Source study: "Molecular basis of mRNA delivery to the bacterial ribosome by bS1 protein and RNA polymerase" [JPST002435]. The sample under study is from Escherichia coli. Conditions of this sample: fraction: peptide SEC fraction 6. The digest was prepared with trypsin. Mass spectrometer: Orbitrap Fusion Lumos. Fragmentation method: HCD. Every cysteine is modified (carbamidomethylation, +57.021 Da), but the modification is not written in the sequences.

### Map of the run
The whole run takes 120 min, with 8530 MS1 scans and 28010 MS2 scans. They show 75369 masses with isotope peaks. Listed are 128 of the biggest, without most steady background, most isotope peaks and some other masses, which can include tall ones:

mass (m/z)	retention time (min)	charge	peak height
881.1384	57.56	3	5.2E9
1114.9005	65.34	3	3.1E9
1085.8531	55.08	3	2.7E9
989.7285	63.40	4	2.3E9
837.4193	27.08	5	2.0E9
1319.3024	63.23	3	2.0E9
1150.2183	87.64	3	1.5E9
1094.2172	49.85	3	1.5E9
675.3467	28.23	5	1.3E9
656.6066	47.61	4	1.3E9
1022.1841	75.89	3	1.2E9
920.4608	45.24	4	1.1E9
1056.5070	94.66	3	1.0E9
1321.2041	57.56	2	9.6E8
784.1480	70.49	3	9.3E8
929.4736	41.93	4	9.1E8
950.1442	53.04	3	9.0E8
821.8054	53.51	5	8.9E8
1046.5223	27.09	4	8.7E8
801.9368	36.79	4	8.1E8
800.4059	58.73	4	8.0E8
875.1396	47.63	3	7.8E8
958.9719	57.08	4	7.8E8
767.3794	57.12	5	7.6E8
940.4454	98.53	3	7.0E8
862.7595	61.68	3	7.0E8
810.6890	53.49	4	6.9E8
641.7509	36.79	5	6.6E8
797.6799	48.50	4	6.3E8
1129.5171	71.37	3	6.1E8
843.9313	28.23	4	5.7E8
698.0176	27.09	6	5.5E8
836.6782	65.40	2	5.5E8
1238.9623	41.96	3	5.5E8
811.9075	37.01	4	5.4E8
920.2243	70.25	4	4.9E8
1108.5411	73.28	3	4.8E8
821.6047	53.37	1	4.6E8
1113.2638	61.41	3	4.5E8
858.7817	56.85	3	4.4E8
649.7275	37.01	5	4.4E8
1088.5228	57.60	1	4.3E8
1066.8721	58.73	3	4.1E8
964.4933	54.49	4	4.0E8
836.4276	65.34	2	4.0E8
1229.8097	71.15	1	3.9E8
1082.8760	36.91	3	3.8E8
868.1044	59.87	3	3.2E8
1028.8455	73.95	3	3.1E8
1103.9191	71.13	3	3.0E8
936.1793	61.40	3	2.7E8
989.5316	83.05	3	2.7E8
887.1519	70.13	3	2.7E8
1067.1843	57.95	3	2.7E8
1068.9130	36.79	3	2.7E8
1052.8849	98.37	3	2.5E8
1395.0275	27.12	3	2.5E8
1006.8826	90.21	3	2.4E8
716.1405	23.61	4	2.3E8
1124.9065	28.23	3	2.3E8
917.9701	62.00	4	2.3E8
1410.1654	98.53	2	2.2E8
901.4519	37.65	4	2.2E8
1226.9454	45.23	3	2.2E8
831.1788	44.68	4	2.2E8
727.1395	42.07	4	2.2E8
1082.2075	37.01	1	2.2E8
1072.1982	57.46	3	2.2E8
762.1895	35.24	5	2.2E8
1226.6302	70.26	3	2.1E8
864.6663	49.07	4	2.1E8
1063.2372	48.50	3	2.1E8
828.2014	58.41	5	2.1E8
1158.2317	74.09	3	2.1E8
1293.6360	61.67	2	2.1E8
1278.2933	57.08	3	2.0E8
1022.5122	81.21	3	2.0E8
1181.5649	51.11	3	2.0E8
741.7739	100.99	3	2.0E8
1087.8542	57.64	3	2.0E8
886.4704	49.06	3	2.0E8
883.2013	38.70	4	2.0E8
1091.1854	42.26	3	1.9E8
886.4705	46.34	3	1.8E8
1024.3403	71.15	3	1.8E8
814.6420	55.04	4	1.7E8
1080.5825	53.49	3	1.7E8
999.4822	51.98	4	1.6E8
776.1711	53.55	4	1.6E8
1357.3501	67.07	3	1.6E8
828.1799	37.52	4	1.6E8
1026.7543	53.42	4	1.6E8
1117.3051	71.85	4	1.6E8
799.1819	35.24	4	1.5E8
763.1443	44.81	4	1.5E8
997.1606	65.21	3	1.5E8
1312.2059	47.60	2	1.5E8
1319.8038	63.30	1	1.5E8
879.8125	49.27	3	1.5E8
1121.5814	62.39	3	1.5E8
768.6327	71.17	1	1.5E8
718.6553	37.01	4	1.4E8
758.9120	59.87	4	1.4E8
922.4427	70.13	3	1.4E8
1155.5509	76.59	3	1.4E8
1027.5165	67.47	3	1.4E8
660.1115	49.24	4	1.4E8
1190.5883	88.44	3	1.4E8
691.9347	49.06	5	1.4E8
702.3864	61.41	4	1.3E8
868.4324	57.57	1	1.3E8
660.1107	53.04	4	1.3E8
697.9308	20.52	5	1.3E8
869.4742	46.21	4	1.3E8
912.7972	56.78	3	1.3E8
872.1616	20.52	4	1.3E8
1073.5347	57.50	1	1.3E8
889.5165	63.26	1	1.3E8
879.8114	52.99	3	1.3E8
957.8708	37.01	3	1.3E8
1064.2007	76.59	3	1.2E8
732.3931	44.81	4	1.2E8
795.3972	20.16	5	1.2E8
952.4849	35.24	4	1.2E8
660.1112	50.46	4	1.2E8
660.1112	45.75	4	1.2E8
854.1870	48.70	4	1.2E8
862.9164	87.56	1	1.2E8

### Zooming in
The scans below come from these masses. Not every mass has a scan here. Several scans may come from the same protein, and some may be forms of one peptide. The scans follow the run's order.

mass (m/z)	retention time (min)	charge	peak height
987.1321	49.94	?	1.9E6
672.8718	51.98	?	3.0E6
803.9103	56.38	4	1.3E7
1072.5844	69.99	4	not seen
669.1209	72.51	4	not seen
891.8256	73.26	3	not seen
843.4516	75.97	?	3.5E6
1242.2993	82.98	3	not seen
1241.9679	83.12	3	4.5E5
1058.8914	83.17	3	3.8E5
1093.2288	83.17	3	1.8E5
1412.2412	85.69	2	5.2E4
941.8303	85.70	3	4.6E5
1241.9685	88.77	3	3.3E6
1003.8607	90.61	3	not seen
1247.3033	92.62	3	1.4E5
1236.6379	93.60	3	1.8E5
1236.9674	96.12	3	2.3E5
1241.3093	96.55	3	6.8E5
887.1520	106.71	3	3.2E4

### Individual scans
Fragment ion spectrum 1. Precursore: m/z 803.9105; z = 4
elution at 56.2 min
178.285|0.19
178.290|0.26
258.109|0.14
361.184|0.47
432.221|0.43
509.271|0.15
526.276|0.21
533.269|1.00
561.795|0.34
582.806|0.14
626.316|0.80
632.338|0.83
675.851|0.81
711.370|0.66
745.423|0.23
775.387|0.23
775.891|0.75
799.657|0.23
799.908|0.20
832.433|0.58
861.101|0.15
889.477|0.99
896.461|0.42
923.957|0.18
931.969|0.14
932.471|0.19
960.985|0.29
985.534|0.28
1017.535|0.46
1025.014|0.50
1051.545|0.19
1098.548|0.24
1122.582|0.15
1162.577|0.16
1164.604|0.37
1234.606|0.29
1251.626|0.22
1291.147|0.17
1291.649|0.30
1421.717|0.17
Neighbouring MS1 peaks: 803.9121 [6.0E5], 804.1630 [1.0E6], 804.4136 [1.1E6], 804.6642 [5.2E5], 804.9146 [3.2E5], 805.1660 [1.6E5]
Plausible peptides:
1. KHE[Methyl]IISEAEAEVAEIQEQFQSGLVTAGER 0.25
2. KHEIISE[Methyl]AEAEVAEIQEQFQSGLVTAGER 0.25
3. KHEIISEAE[Methyl]AEVAEIQEQFQSGLVTAGER 0.25
4. K[Methyl]HEIISEAEAEVAEIQEQFQSGLVTAGER 0.05
Same sequence; the site is what is uncertain.
Source protein: DNA-directed RNA polymerase subunit beta' (rpoC, P0A8T8)
Fragment matches for the first candidate: y(5) at 533.27, y(9) at 889.48, y(6) at 632.34, b(12)++ at 675.85, b(11)++ at 626.32, b(14)++ at 775.89, b(13)++ at 711.37, b(15)++ at 832.43, b(18)++ at 1025.01, y(3) at 361.18, y(10) at 1017.54, y(4) at 432.22, b(16)++ at 896.46, y(11) at 1164.60, b(10)++ at 561.80, b(23)++ M+1 at 1291.65, b(22)++ at 1234.61, b(17)++ at 960.99, b(19)++ at 1098.55, y(14)++ at 775.39, y(7) at 745.42, prec-NH3++++ at 799.66, b(11) at 1251.63, b(9)++ at 526.28, prec-NH3++++ M+1 at 799.91, b(9) at 1051.55, y(17)++ M+1 at 932.47, b(23)++ at 1291.15, b(20)++ at 1162.58, b(10) at 1122.58, y(10)++ at 509.27, b(23)+++ at 861.10, int. QE at 258.11, y(11)++ at 582.81, y(17)++ at 931.97

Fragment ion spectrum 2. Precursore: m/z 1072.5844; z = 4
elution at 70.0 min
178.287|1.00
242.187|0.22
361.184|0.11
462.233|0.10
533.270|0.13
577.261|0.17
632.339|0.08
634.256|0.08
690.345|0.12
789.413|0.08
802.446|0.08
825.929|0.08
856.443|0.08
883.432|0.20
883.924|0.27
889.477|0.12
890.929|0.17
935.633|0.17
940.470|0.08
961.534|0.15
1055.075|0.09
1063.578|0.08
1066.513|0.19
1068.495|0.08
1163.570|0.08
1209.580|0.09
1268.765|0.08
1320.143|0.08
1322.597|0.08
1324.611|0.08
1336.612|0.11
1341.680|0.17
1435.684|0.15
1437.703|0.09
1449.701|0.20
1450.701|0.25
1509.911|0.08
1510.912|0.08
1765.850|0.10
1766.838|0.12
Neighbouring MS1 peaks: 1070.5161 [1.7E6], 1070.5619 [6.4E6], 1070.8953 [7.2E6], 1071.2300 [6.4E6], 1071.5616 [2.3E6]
Plausible peptides:
1. ILGLKPTVIFADQIMYTGFAYAARSGASVGIDDMVIPEKK isolated at M+1 0.55
Source protein: DNA-directed RNA polymerase subunit beta' (rpoC, P0A8T8), if the peptide is right
Fragment matches: b(9) at 935.63, b(19)++ at 1055.08, b(14) M+1 at 1510.91, b(14) at 1509.91, b(12) at 1268.77

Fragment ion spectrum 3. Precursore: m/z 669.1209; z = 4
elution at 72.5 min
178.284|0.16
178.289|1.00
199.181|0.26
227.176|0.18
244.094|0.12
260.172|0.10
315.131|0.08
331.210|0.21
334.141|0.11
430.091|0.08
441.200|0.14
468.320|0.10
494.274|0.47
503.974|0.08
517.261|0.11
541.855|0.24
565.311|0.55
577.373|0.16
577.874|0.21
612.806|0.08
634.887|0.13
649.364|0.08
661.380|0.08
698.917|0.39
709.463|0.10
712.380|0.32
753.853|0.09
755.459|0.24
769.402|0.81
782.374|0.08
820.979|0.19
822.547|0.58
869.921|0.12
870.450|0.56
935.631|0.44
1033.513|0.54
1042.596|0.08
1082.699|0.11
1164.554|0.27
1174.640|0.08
Plausible peptides:
1. ILGLKPTVIFADQIMYTGFAYAAR[Methyl] 0.85
Source protein: DNA-directed RNA polymerase subunit beta' (rpoC, P0A8T8)
Fragment matches: y(7) at 769.40, b(8) at 822.55, y(8) at 870.45, y(5) at 565.31, y(9) at 1033.51, y(4) at 494.27, b(9) at 935.63, b(13)++ at 698.92, y(6) at 712.38, y(10) at 1164.55, a(2) at 199.18, b(10)++ at 541.86, b(14)++ at 755.46, y(3) at 331.21, b(11)++ M+1 at 577.87, b(15)++ at 820.98, b(2) at 227.18, b(11)++ at 577.37, b(12)++ at 634.89, y(15)++ at 869.92, int. DQ at 244.09, b(10) at 1082.70, int. FAD at 334.14, y(9)++ at 517.26, y(2) at 260.17, b(9)++ at 468.32, int. ADQ at 315.13

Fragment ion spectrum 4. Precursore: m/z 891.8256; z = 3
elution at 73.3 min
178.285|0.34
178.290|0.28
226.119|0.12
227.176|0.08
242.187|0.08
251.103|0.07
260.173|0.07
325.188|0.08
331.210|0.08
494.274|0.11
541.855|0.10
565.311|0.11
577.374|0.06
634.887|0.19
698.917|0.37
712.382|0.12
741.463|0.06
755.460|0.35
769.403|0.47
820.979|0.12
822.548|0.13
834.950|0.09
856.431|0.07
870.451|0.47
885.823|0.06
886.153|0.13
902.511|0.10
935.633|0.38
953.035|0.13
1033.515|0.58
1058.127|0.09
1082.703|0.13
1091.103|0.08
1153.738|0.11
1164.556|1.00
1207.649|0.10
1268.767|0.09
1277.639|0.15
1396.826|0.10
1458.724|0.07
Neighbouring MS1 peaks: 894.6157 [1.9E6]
The same neutral mass as scan 3, in a different charge state. Recurring here: scan 3's y(3), y(4), y(5), y(6), y(7), y(8), y(9) and y(10).
Plausible peptides:
1. ILGLKPTVIFADQIMYTGFAYAAR[Methyl] 0.85
Source protein: DNA-directed RNA polymerase subunit beta' (rpoC, P0A8T8)
Fragment matches: y(10) at 1164.56, y(9) at 1033.52, y(8) at 870.45, y(7) at 769.40, b(9) at 935.63, b(13)++ at 698.92, b(14)++ at 755.46, b(12)++ at 634.89, y(11) at 1277.64, b(8) at 822.55, b(10) at 1082.70, b(17)++ at 953.04, prec-NH3+++ at 886.15, y(6) at 712.38, b(15)++ at 820.98, y(5) at 565.31, b(11) at 1153.74, y(4) at 494.27, b(16)++ at 902.51, b(13) at 1396.83, b(22)++ at 1207.65, b(10)++ at 541.86, b(12) at 1268.77, int. LK at 242.19, b(2) at 227.18, y(3) at 331.21, y(2) at 260.17, prec-H2O+++ at 885.82, b(11)++ at 577.37

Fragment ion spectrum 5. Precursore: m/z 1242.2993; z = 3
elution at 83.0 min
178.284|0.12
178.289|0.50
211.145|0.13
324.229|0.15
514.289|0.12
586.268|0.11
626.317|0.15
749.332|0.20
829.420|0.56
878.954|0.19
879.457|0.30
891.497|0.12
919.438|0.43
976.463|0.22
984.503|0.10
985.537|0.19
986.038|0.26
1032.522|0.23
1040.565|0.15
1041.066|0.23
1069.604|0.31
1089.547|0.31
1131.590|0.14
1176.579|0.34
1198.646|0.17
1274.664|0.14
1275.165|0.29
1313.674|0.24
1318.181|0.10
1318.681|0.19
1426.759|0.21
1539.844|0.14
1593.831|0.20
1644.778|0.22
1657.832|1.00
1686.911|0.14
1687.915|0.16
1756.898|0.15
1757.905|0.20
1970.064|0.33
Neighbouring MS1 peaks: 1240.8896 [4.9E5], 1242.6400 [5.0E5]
Plausible peptides:
1. ALMMSTNNILSPANGEPIIVPSQDVVLGLYYM[Oxidation]TR isolated at M+1 0.90
Source protein: DNA-directed RNA polymerase subunit beta' (rpoC, P0A8T8)
Fragment matches: y(14) at 1657.83, y(14)++ at 829.42, y(7) at 919.44, b(11) at 1176.58, b(10) at 1089.55, y(15)++ M+1 at 879.46, y(23)++ M+1 at 1275.17, y(8) at 1032.52, y(18)++ M+1 at 1041.07, b(9) at 976.46, b(16) at 1644.78, y(15) M+1 at 1757.91, y(14)-CH4SO at 1593.83, b(7) at 749.33, y(15)++ at 878.95, y(24)++ M+1 at 1318.68, y(18)++ at 1040.57, int. PII at 324.23, y(15) at 1756.90, int. PSQDVV at 626.32, y(9) at 1131.59, y(23)++ at 1274.66, int. PI at 211.15, y(4) at 586.27, y(24)++ at 1318.18

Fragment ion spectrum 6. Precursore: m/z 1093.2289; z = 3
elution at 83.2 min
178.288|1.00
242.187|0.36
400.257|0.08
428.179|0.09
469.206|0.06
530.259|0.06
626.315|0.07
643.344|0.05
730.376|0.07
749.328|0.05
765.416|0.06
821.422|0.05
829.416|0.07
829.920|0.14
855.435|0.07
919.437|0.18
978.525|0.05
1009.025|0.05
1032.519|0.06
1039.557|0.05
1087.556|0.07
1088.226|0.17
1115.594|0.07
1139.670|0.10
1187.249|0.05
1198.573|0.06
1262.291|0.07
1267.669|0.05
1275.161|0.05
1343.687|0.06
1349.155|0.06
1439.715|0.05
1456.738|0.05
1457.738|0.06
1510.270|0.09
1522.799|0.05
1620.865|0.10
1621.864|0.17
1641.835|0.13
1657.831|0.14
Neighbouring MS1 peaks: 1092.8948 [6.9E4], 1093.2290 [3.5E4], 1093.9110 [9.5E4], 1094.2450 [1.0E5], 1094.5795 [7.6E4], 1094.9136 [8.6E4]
Plausible peptides:
1. STNNILSPANGEPIIVPSQDVVLGLYYM[Oxidation]TR 0.90
Source protein: DNA-directed RNA polymerase subunit beta' (rpoC, P0A8T8)
Fragment matches: y(7) at 919.44, b(16) M+1 at 1621.86, y(14) at 1657.83, b(16) at 1620.87, int. PSQD at 428.18, prec-NH3+++ at 1087.56, y(7)-CH4SO at 855.44, b(6)-NH3 at 626.32, b(7) at 730.38, y(14)++ at 829.42, b(12) at 1198.57, y(8) at 1032.52, b(5) at 530.26, int. PANGE at 469.21, b(6) at 643.34, y(5) at 749.33

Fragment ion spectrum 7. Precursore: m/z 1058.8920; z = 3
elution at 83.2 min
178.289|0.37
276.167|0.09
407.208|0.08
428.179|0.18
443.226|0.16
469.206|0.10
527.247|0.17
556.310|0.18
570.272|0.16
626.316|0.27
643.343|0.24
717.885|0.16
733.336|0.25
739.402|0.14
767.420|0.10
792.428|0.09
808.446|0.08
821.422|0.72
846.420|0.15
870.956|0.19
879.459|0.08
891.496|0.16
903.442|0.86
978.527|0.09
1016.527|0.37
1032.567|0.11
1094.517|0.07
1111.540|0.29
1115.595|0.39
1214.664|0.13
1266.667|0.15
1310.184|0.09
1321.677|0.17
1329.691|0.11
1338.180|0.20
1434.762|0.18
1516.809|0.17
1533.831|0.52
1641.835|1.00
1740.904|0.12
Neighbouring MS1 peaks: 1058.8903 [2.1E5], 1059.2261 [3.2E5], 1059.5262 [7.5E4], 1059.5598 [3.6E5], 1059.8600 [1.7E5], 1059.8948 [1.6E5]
Plausible peptides:
1. TNNILSPANGEPIIVPSQDVVLGLYYMTR 0.99
Source protein: DNA-directed RNA polymerase subunit beta' (rpoC, P0A8T8)
Fragment matches: y(14) at 1641.84, y(7) at 903.44, y(14)++ at 821.42, b(15) at 1533.83, y(9) at 1115.60, y(8) at 1016.53, b(11) at 1111.54, b(6)-NH3 at 626.32, y(5) at 733.34, b(6) at 643.34, y(15)++ at 870.96, b(14) at 1434.76, int. PSQD at 428.18, b(5) at 556.31, int. PSQDV at 527.25, b(13) at 1321.68, b(15)-NH3 at 1516.81, b(4) at 443.23, y(4) at 570.27, y(23)++ at 1266.67, y(6) at 846.42, y(10) at 1214.66, y(15) at 1740.90, y(11) at 1329.69, y(18)++ at 1032.57, int. PANGE at 469.21, y(2) at 276.17, y(24)++ at 1310.18, y(3) at 407.21, b(11)-NH3 at 1094.52

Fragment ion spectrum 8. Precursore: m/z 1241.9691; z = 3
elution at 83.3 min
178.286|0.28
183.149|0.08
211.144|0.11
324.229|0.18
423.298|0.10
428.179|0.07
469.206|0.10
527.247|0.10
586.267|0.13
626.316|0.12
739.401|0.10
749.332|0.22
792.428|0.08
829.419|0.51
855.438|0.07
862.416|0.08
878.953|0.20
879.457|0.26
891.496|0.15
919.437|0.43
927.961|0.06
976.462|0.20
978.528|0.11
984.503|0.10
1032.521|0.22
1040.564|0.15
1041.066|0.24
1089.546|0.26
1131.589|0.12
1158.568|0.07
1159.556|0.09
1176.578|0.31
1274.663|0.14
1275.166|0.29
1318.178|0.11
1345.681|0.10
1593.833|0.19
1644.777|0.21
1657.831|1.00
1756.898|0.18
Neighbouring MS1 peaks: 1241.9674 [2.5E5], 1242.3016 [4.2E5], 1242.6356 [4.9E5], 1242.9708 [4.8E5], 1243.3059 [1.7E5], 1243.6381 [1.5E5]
Relative to scan 6, the neutral mass is about 446.22 Da heavier. Shared peaks include scan 6's y(7), y(8), y(14) and y(14)++. Shifted by that mass: that scan's b(5) to 976.46 (b(9) here), b(6) to 1089.55 (b(10) here), b(7) to 1176.58 (b(11) here), b(12) to 1644.78 (b(16) here).
Plausible peptides:
1. ALMMSTNNILSPANGEPIIVPSQDVVLGLYYM[Oxidation]TR 0.90
Source protein: DNA-directed RNA polymerase subunit beta' (rpoC, P0A8T8)
Fragment matches: y(14) at 1657.83, y(14)++ at 829.42, y(7) at 919.44, b(11) at 1176.58, y(23)++ M+1 at 1275.17, b(10) at 1089.55, y(15)++ M+1 at 879.46, y(18)++ M+1 at 1041.07, y(8) at 1032.52, b(7) at 749.33, b(16) at 1644.78, b(9) at 976.46, y(15)++ at 878.95, y(14)-CH4SO at 1593.83, y(15) at 1756.90, int. PII at 324.23, y(18)++ at 1040.56, y(23)++ at 1274.66, y(4) at 586.27, y(9) at 1131.59, int. PSQDVV at 626.32, int. PI at 211.14, y(24)++ at 1318.18, int. PANGE at 469.21, int. PSQDV at 527.25, int. PIIV at 423.30, y(11) at 1345.68, b(11)-NH3 at 1159.56, int. PI-CO at 183.15, y(6) at 862.42, y(7)-CH4SO at 855.44, int. PSQD at 428.18, b(11)-H2O at 1158.57

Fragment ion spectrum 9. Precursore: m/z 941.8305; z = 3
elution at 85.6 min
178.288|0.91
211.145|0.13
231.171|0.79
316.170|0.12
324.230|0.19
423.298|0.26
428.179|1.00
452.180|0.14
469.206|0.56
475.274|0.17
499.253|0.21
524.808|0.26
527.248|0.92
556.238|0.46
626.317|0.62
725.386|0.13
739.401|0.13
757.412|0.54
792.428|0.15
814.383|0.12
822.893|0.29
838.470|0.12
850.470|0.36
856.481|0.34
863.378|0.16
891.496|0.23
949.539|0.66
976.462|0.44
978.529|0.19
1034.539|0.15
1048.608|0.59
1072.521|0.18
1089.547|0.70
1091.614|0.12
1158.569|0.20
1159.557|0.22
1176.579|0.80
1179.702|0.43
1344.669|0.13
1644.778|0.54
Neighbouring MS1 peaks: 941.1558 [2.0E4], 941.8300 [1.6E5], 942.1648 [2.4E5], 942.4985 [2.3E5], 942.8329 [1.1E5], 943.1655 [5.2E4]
Against scan 8, the neutral mass is about 900.42 Da lighter. Shared peaks include scan 8's b(9), b(10), b(11) and b(16). Shifted by that mass: scan 8's y(9) to 231.17 (y(2) here), y(14) to 757.41 (y(7) here), y(15) to 856.48 (y(8) here).
Plausible peptides:
1. ALMMSTNNILSPANGEPIIVPSQDVVL 0.90
Source protein: DNA-directed RNA polymerase subunit beta' (rpoC, P0A8T8)
Fragment matches: int. PSQD at 428.18, int. PSQDV at 527.25, b(11) at 1176.58, y(2) at 231.17, b(10) at 1089.55, int. PSQDVV at 626.32, int. PANGE at 469.21, b(16) at 1644.78, y(7) at 757.41, b(9) at 976.46, y(11) at 1179.70, y(8) at 856.48, int. PIIV at 423.30, b(11)-NH3 at 1159.56, b(11)-H2O at 1158.57, int. PII at 324.23, b(10)-NH3 at 1072.52, b(8) at 863.38, y(7)-H2O at 739.40, b(13) at 1344.67, y(8)-H2O at 838.47, b(3) at 316.17

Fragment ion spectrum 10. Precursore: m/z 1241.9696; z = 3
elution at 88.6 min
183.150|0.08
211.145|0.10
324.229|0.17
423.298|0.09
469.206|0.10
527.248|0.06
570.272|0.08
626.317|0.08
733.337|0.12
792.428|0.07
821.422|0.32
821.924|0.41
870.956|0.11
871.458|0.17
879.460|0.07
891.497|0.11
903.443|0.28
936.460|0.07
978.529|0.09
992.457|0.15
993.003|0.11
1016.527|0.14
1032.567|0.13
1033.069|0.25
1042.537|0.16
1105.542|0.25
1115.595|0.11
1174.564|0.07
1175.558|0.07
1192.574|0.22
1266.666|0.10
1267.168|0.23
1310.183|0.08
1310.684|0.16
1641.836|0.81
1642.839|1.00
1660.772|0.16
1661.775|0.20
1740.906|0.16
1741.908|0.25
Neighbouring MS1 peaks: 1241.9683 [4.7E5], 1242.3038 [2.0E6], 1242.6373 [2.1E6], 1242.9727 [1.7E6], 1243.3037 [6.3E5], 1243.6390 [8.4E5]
Plausible peptides:
1. ALMM[Oxidation]STNNILSPANGEPIIVPSQDVVLGLYYMTR 0.50
2. ALM[Oxidation]MSTNNILSPANGEPIIVPSQDVVLGLYYMTR 0.40
Same sequence; the site is what is uncertain.
Source protein: DNA-directed RNA polymerase subunit beta' (rpoC, P0A8T8)
Fragment matches for the first candidate: y(14) M+1 at 1642.84, y(14) at 1641.84, y(14)++ M+1 at 821.92, y(14)++ at 821.42, y(7) at 903.44, b(10) at 1105.54, y(18)++ M+1 at 1033.07, y(15) M+1 at 1741.91, y(23)++ M+1 at 1267.17, b(11) at 1192.57, b(16) M+1 at 1661.78, int. PII at 324.23, y(15)++ M+1 at 871.46, y(24)++ M+1 at 1310.68, y(15) at 1740.91, b(16) at 1660.77, b(9) at 992.46, y(8) at 1016.53, y(18)++ at 1032.57, y(5) at 733.34, y(15)++ at 870.96, y(9) at 1115.60, int. PI at 211.15, int. PANGE at 469.21, y(23)++ at 1266.67, int. PIIV at 423.30, y(4) at 570.27, int. PSQDVV at 626.32, int. PI-CO at 183.15, y(24)++ at 1310.18, b(11)-NH3 at 1175.56, b(11)-H2O at 1174.56, int. PSQDV at 527.25

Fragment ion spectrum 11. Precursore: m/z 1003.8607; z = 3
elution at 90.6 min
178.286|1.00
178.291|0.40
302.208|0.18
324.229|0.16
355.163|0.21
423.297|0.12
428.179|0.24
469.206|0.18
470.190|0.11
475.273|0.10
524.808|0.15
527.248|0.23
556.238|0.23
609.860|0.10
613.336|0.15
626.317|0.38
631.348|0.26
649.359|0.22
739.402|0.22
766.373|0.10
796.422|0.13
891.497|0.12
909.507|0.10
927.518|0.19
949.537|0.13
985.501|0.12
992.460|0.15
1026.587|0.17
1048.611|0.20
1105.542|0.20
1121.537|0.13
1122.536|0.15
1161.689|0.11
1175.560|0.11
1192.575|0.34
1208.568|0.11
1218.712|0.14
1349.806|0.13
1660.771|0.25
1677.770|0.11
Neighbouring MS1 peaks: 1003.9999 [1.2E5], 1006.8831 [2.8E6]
Plausible peptides:
1. ALMM[Oxidation]STNNILSPANGEPIIVPSQDVVLGL 0.50
2. ALM[Oxidation]MSTNNILSPANGEPIIVPSQDVVLGL 0.40
Same sequence; the site is what is uncertain.
Source protein: DNA-directed RNA polymerase subunit beta' (rpoC, P0A8T8)
Fragment matches for the first candidate: int. PSQDVV at 626.32, b(11) at 1192.58, b(16) at 1660.77, int. PSQD at 428.18, int. PSQDV at 527.25, b(10) at 1105.54, y(9) at 927.52, int. PANGE at 469.21, y(3) at 302.21, y(10) at 1026.59, int. PII at 324.23, b(9) at 992.46, y(13) at 1349.81, int. PIIV at 423.30, y(9)-H2O at 909.51

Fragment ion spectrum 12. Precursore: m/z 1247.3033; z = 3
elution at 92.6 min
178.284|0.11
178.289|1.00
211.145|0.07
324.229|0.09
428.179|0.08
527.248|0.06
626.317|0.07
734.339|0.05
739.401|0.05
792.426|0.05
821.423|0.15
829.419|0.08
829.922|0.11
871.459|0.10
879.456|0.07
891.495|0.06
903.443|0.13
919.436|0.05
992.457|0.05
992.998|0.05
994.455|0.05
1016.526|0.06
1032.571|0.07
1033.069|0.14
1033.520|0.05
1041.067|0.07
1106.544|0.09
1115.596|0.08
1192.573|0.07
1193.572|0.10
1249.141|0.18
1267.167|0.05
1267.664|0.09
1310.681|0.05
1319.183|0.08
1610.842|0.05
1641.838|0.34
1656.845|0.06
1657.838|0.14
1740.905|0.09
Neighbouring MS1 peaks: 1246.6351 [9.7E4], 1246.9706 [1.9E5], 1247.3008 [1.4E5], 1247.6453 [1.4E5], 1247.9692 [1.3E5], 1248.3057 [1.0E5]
Plausible peptides:
1. ALM[Oxidation]M[Oxidation]STNNILSPANGEPIIVPSQDVVLGLYYMTR 0.45
2. ALMM[Oxidation]STNNILSP[Oxidation]ANGEPIIVPSQDVVLGLYYMTR 0.05
3. ALM[Oxidation]MSTNNILSP[Oxidation]ANGEPIIVPSQDVVLGLYYMTR 0.05
Same sequence; the site is what is uncertain.
Source protein: DNA-directed RNA polymerase subunit beta' (rpoC, P0A8T8), if the peptide is right
Fragment matches for the first candidate: y(14) at 1641.84, y(14)++ at 821.42, y(18)++ M+1 at 1033.07, y(7) at 903.44, int. PII at 324.23, y(15) at 1740.91, int. PSQD at 428.18, y(9) at 1115.60, int. PSQDVV at 626.32, y(18)++ at 1032.57, y(8) at 1016.53, int. PSQDV at 527.25

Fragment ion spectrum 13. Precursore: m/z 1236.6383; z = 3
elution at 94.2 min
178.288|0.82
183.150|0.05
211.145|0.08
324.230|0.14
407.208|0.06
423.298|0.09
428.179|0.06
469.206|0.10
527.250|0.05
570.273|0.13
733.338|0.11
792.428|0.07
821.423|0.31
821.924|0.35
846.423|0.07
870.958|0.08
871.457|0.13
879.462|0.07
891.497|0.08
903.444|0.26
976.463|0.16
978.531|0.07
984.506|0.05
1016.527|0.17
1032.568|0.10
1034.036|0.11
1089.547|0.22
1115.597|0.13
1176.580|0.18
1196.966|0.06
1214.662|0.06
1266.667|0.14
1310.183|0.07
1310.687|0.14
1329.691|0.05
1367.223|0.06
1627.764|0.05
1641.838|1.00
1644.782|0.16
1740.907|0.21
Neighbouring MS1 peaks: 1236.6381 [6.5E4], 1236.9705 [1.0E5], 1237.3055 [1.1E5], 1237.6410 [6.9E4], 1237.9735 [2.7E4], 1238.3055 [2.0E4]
Against scan 8, the neutral mass is about 15.99 Da lighter. Shared peaks include scan 8's b(9), b(10), b(11) and b(16). Shifted by that mass: scan 8's y(4) to 570.27, y(6) to 846.42, y(7) to 903.44, y(8) to 1016.53, y(9) to 1115.60.
Plausible peptides:
1. ALMMSTNNILSPANGEPIIVPSQDVVLGLYYMTR 0.90
Source protein: DNA-directed RNA polymerase subunit beta' (rpoC, P0A8T8)
Fragment matches: y(14) at 1641.84, y(14)++ M+1 at 821.92, y(14)++ at 821.42, y(7) at 903.44, b(10) at 1089.55, y(15) at 1740.91, b(11) at 1176.58, y(8) at 1016.53, b(16) at 1644.78, b(9) at 976.46, int. PII at 324.23, y(24)++ M+1 at 1310.69, y(23)++ at 1266.67, y(15)++ M+1 at 871.46, y(9) at 1115.60, y(4) at 570.27, y(5) at 733.34, int. PANGE at 469.21, y(18)++ at 1032.57, int. PIIV at 423.30, int. PI at 211.15, y(15)++ at 870.96, y(6) at 846.42, y(24)++ at 1310.18, y(10) at 1214.66, int. PSQD at 428.18, y(3) at 407.21, y(11) at 1329.69, b(16)-NH3 at 1627.76, int. PSQDV at 527.25, int. PI-CO at 183.15

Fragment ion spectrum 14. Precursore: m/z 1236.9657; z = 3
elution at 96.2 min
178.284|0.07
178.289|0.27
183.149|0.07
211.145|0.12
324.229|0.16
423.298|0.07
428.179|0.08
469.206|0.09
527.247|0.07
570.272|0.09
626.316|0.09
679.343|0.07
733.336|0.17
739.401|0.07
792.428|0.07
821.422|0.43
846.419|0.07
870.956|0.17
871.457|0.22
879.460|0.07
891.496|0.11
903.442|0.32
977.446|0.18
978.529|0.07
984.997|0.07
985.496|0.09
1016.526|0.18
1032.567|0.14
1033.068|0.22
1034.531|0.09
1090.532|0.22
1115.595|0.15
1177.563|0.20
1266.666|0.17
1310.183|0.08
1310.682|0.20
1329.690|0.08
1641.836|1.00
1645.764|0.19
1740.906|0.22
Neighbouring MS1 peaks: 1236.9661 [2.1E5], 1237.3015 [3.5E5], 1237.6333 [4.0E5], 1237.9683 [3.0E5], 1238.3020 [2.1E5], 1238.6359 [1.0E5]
Plausible peptides:
1. ALMMSTN[Deamidated]NILSPANGEPIIVPSQDVVLGLYYMTR 0.45
2. ALMMSTNN[Deamidated]ILSPANGEPIIVPSQDVVLGLYYMTR 0.35
Same sequence; the site is what is uncertain.
Source protein: DNA-directed RNA polymerase subunit beta' (rpoC, P0A8T8)
Fragment matches for the first candidate: y(14) at 1641.84, y(14)++ at 821.42, y(7) at 903.44, y(15) at 1740.91, y(18)++ M+1 at 1033.07, b(10) at 1090.53, y(15)++ M+1 at 871.46, b(11) at 1177.56, y(24)++ M+1 at 1310.68, b(16) at 1645.76, b(9) at 977.45, y(8) at 1016.53, y(23)++ at 1266.67, y(5) at 733.34, y(15)++ at 870.96, int. PII at 324.23, y(9) at 1115.60, y(18)++ at 1032.57, int. PI at 211.15, y(4) at 570.27, int. PSQDVV at 626.32, int. PANGE at 469.21, y(24)++ at 1310.18, y(11) at 1329.69, int. PSQD at 428.18, int. PIIV at 423.30, int. PI-CO at 183.15, y(6) at 846.42, int. PSQDV at 527.25

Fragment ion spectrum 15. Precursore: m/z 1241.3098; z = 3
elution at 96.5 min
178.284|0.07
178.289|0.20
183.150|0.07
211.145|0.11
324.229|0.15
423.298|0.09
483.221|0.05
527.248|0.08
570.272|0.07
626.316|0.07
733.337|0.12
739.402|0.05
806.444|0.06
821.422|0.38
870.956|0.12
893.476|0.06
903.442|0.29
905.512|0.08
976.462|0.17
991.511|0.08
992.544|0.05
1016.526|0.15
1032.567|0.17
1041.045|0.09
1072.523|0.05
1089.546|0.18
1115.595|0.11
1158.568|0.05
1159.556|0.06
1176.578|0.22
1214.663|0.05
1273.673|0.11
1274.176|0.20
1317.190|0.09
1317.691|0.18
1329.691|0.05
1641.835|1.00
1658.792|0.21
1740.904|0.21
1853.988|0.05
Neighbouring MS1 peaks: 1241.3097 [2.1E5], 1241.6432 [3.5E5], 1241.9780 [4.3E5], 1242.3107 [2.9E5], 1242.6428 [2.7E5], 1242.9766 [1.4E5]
Plausible peptides:
1. ALMMSTNNILSPANGE[Methyl]PIIVPSQDVVLGLYYMTR 0.35
Source protein: DNA-directed RNA polymerase subunit beta' (rpoC, P0A8T8), if the peptide is right
Fragment matches: y(14) at 1641.84, y(14)++ at 821.42, y(7) at 903.44, b(11) at 1176.58, b(16) at 1658.79, y(15) at 1740.90, y(23)++ M+1 at 1274.18, b(10) at 1089.55, y(24)++ M+1 at 1317.69, y(18)++ at 1032.57, b(9) at 976.46, y(8) at 1016.53, int. PII at 324.23, y(5) at 733.34, y(15)++ at 870.96, y(9) at 1115.60, int. PI at 211.15, y(23)++ at 1273.67, int. PIIV at 423.30, y(24)++ at 1317.19, int. PSQDV at 527.25, int. PI-CO at 183.15, int. PSQDVV at 626.32, y(4) at 570.27, b(11)-NH3 at 1159.56, int. PANGE[Methyl] at 483.22, b(10)-NH3 at 1072.52, y(11) at 1329.69, y(16) at 1853.99, b(11)-H2O at 1158.57, y(10) at 1214.66

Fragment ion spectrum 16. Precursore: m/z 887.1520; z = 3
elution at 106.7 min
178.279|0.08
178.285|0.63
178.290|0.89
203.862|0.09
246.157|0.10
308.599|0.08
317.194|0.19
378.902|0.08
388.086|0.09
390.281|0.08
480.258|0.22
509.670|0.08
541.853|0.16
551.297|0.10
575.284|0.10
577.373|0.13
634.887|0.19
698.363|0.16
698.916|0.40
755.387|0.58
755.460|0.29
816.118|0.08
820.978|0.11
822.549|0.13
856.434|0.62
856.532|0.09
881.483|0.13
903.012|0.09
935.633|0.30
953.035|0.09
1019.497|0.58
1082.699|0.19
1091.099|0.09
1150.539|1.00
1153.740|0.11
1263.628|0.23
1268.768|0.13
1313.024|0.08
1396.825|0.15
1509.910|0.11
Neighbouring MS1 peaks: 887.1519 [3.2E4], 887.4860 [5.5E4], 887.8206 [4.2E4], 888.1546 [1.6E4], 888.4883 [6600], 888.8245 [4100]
Against scan 3, the neutral mass is about 14.02 Da lighter. Recurring here: scan 3's b(9), b(10), b(10)++, b(11)++, b(12)++, b(13)++, b(14)++ and b(15)++. Moved by the same mass: that scan's y(2) to 246.16, y(3) to 317.19, y(4) to 480.26, y(5) to 551.30, y(6) to 698.36.
Plausible peptides:
1. ILGLKPTVIFADQIMYTGFAYAAR 0.99
Source protein: DNA-directed RNA polymerase subunit beta' (rpoC, P0A8T8)
Fragment matches: y(10) at 1150.54, y(8) at 856.43, y(7) at 755.39, y(9) at 1019.50, b(13)++ at 698.92, b(9) at 935.63, b(14)++ at 755.46, y(11) at 1263.63, y(4) at 480.26, b(12)++ at 634.89, b(10) at 1082.70, y(3) at 317.19, y(6) at 698.36, b(10)++ at 541.85, b(13) at 1396.83, b(11)++ at 577.37, prec-NH3+++ at 881.48, b(8) at 822.55, b(12) at 1268.77, b(11) at 1153.74, b(15)++ at 820.98, b(14) at 1509.91, y(2) at 246.16, y(5) at 551.30, b(17)++ at 953.04

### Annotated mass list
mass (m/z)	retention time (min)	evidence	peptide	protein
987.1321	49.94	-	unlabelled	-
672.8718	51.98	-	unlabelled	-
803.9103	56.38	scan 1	KHE[Methyl]IISEAEAEVAEIQEQFQSGLVTAGER (site uncertain)	rpoC
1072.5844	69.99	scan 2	ILGLKPTVIFADQIMYTGFAYAARSGASVGIDDMVIPEKK isolated at M+1 (uncertain)	rpoC, if the peptide is right
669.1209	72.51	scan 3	ILGLKPTVIFADQIMYTGFAYAAR[Methyl]	rpoC
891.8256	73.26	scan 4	ILGLKPTVIFADQIMYTGFAYAAR[Methyl]	rpoC
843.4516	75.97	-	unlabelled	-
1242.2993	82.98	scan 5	ALMMSTNNILSPANGEPIIVPSQDVVLGLYYM[Oxidation]TR isolated at M+1	rpoC
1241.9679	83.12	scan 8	ALMMSTNNILSPANGEPIIVPSQDVVLGLYYM[Oxidation]TR	rpoC
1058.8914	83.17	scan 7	TNNILSPANGEPIIVPSQDVVLGLYYMTR	rpoC
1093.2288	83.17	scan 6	STNNILSPANGEPIIVPSQDVVLGLYYM[Oxidation]TR	rpoC
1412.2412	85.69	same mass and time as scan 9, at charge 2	ALMMSTNNILSPANGEPIIVPSQDVVL	rpoC
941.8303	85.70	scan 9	ALMMSTNNILSPANGEPIIVPSQDVVL	rpoC
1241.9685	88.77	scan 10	ALMM[Oxidation]STNNILSPANGEPIIVPSQDVVLGLYYMTR (site uncertain)	rpoC
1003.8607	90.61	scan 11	ALMM[Oxidation]STNNILSPANGEPIIVPSQDVVLGL (site uncertain)	rpoC
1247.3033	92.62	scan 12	ALM[Oxidation]M[Oxidation]STNNILSPANGEPIIVPSQDVVLGLYYMTR (only a guess)	rpoC, if the peptide is right
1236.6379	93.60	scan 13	ALMMSTNNILSPANGEPIIVPSQDVVLGLYYMTR	rpoC
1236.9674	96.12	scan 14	ALMMSTN[Deamidated]NILSPANGEPIIVPSQDVVLGLYYMTR (site uncertain)	rpoC
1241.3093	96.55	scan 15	ALMMSTNNILSPANGE[Methyl]PIIVPSQDVVLGLYYMTR (only a guess)	rpoC, if the peptide is right
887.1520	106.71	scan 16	ILGLKPTVIFADQIMYTGFAYAAR	rpoC

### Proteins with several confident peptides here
- Scans 1, 3, 4, 5, 6, 7, 8, 9, 10, 11, 13, 14 and 16: 7 peptides of DNA-directed RNA polymerase subunit beta' (rpoC, P0A8T8). These scans cover residues 482-515, 611-634 and 650-678 of its 1407 residues. Scans 2, 12 and 15 may belong here too.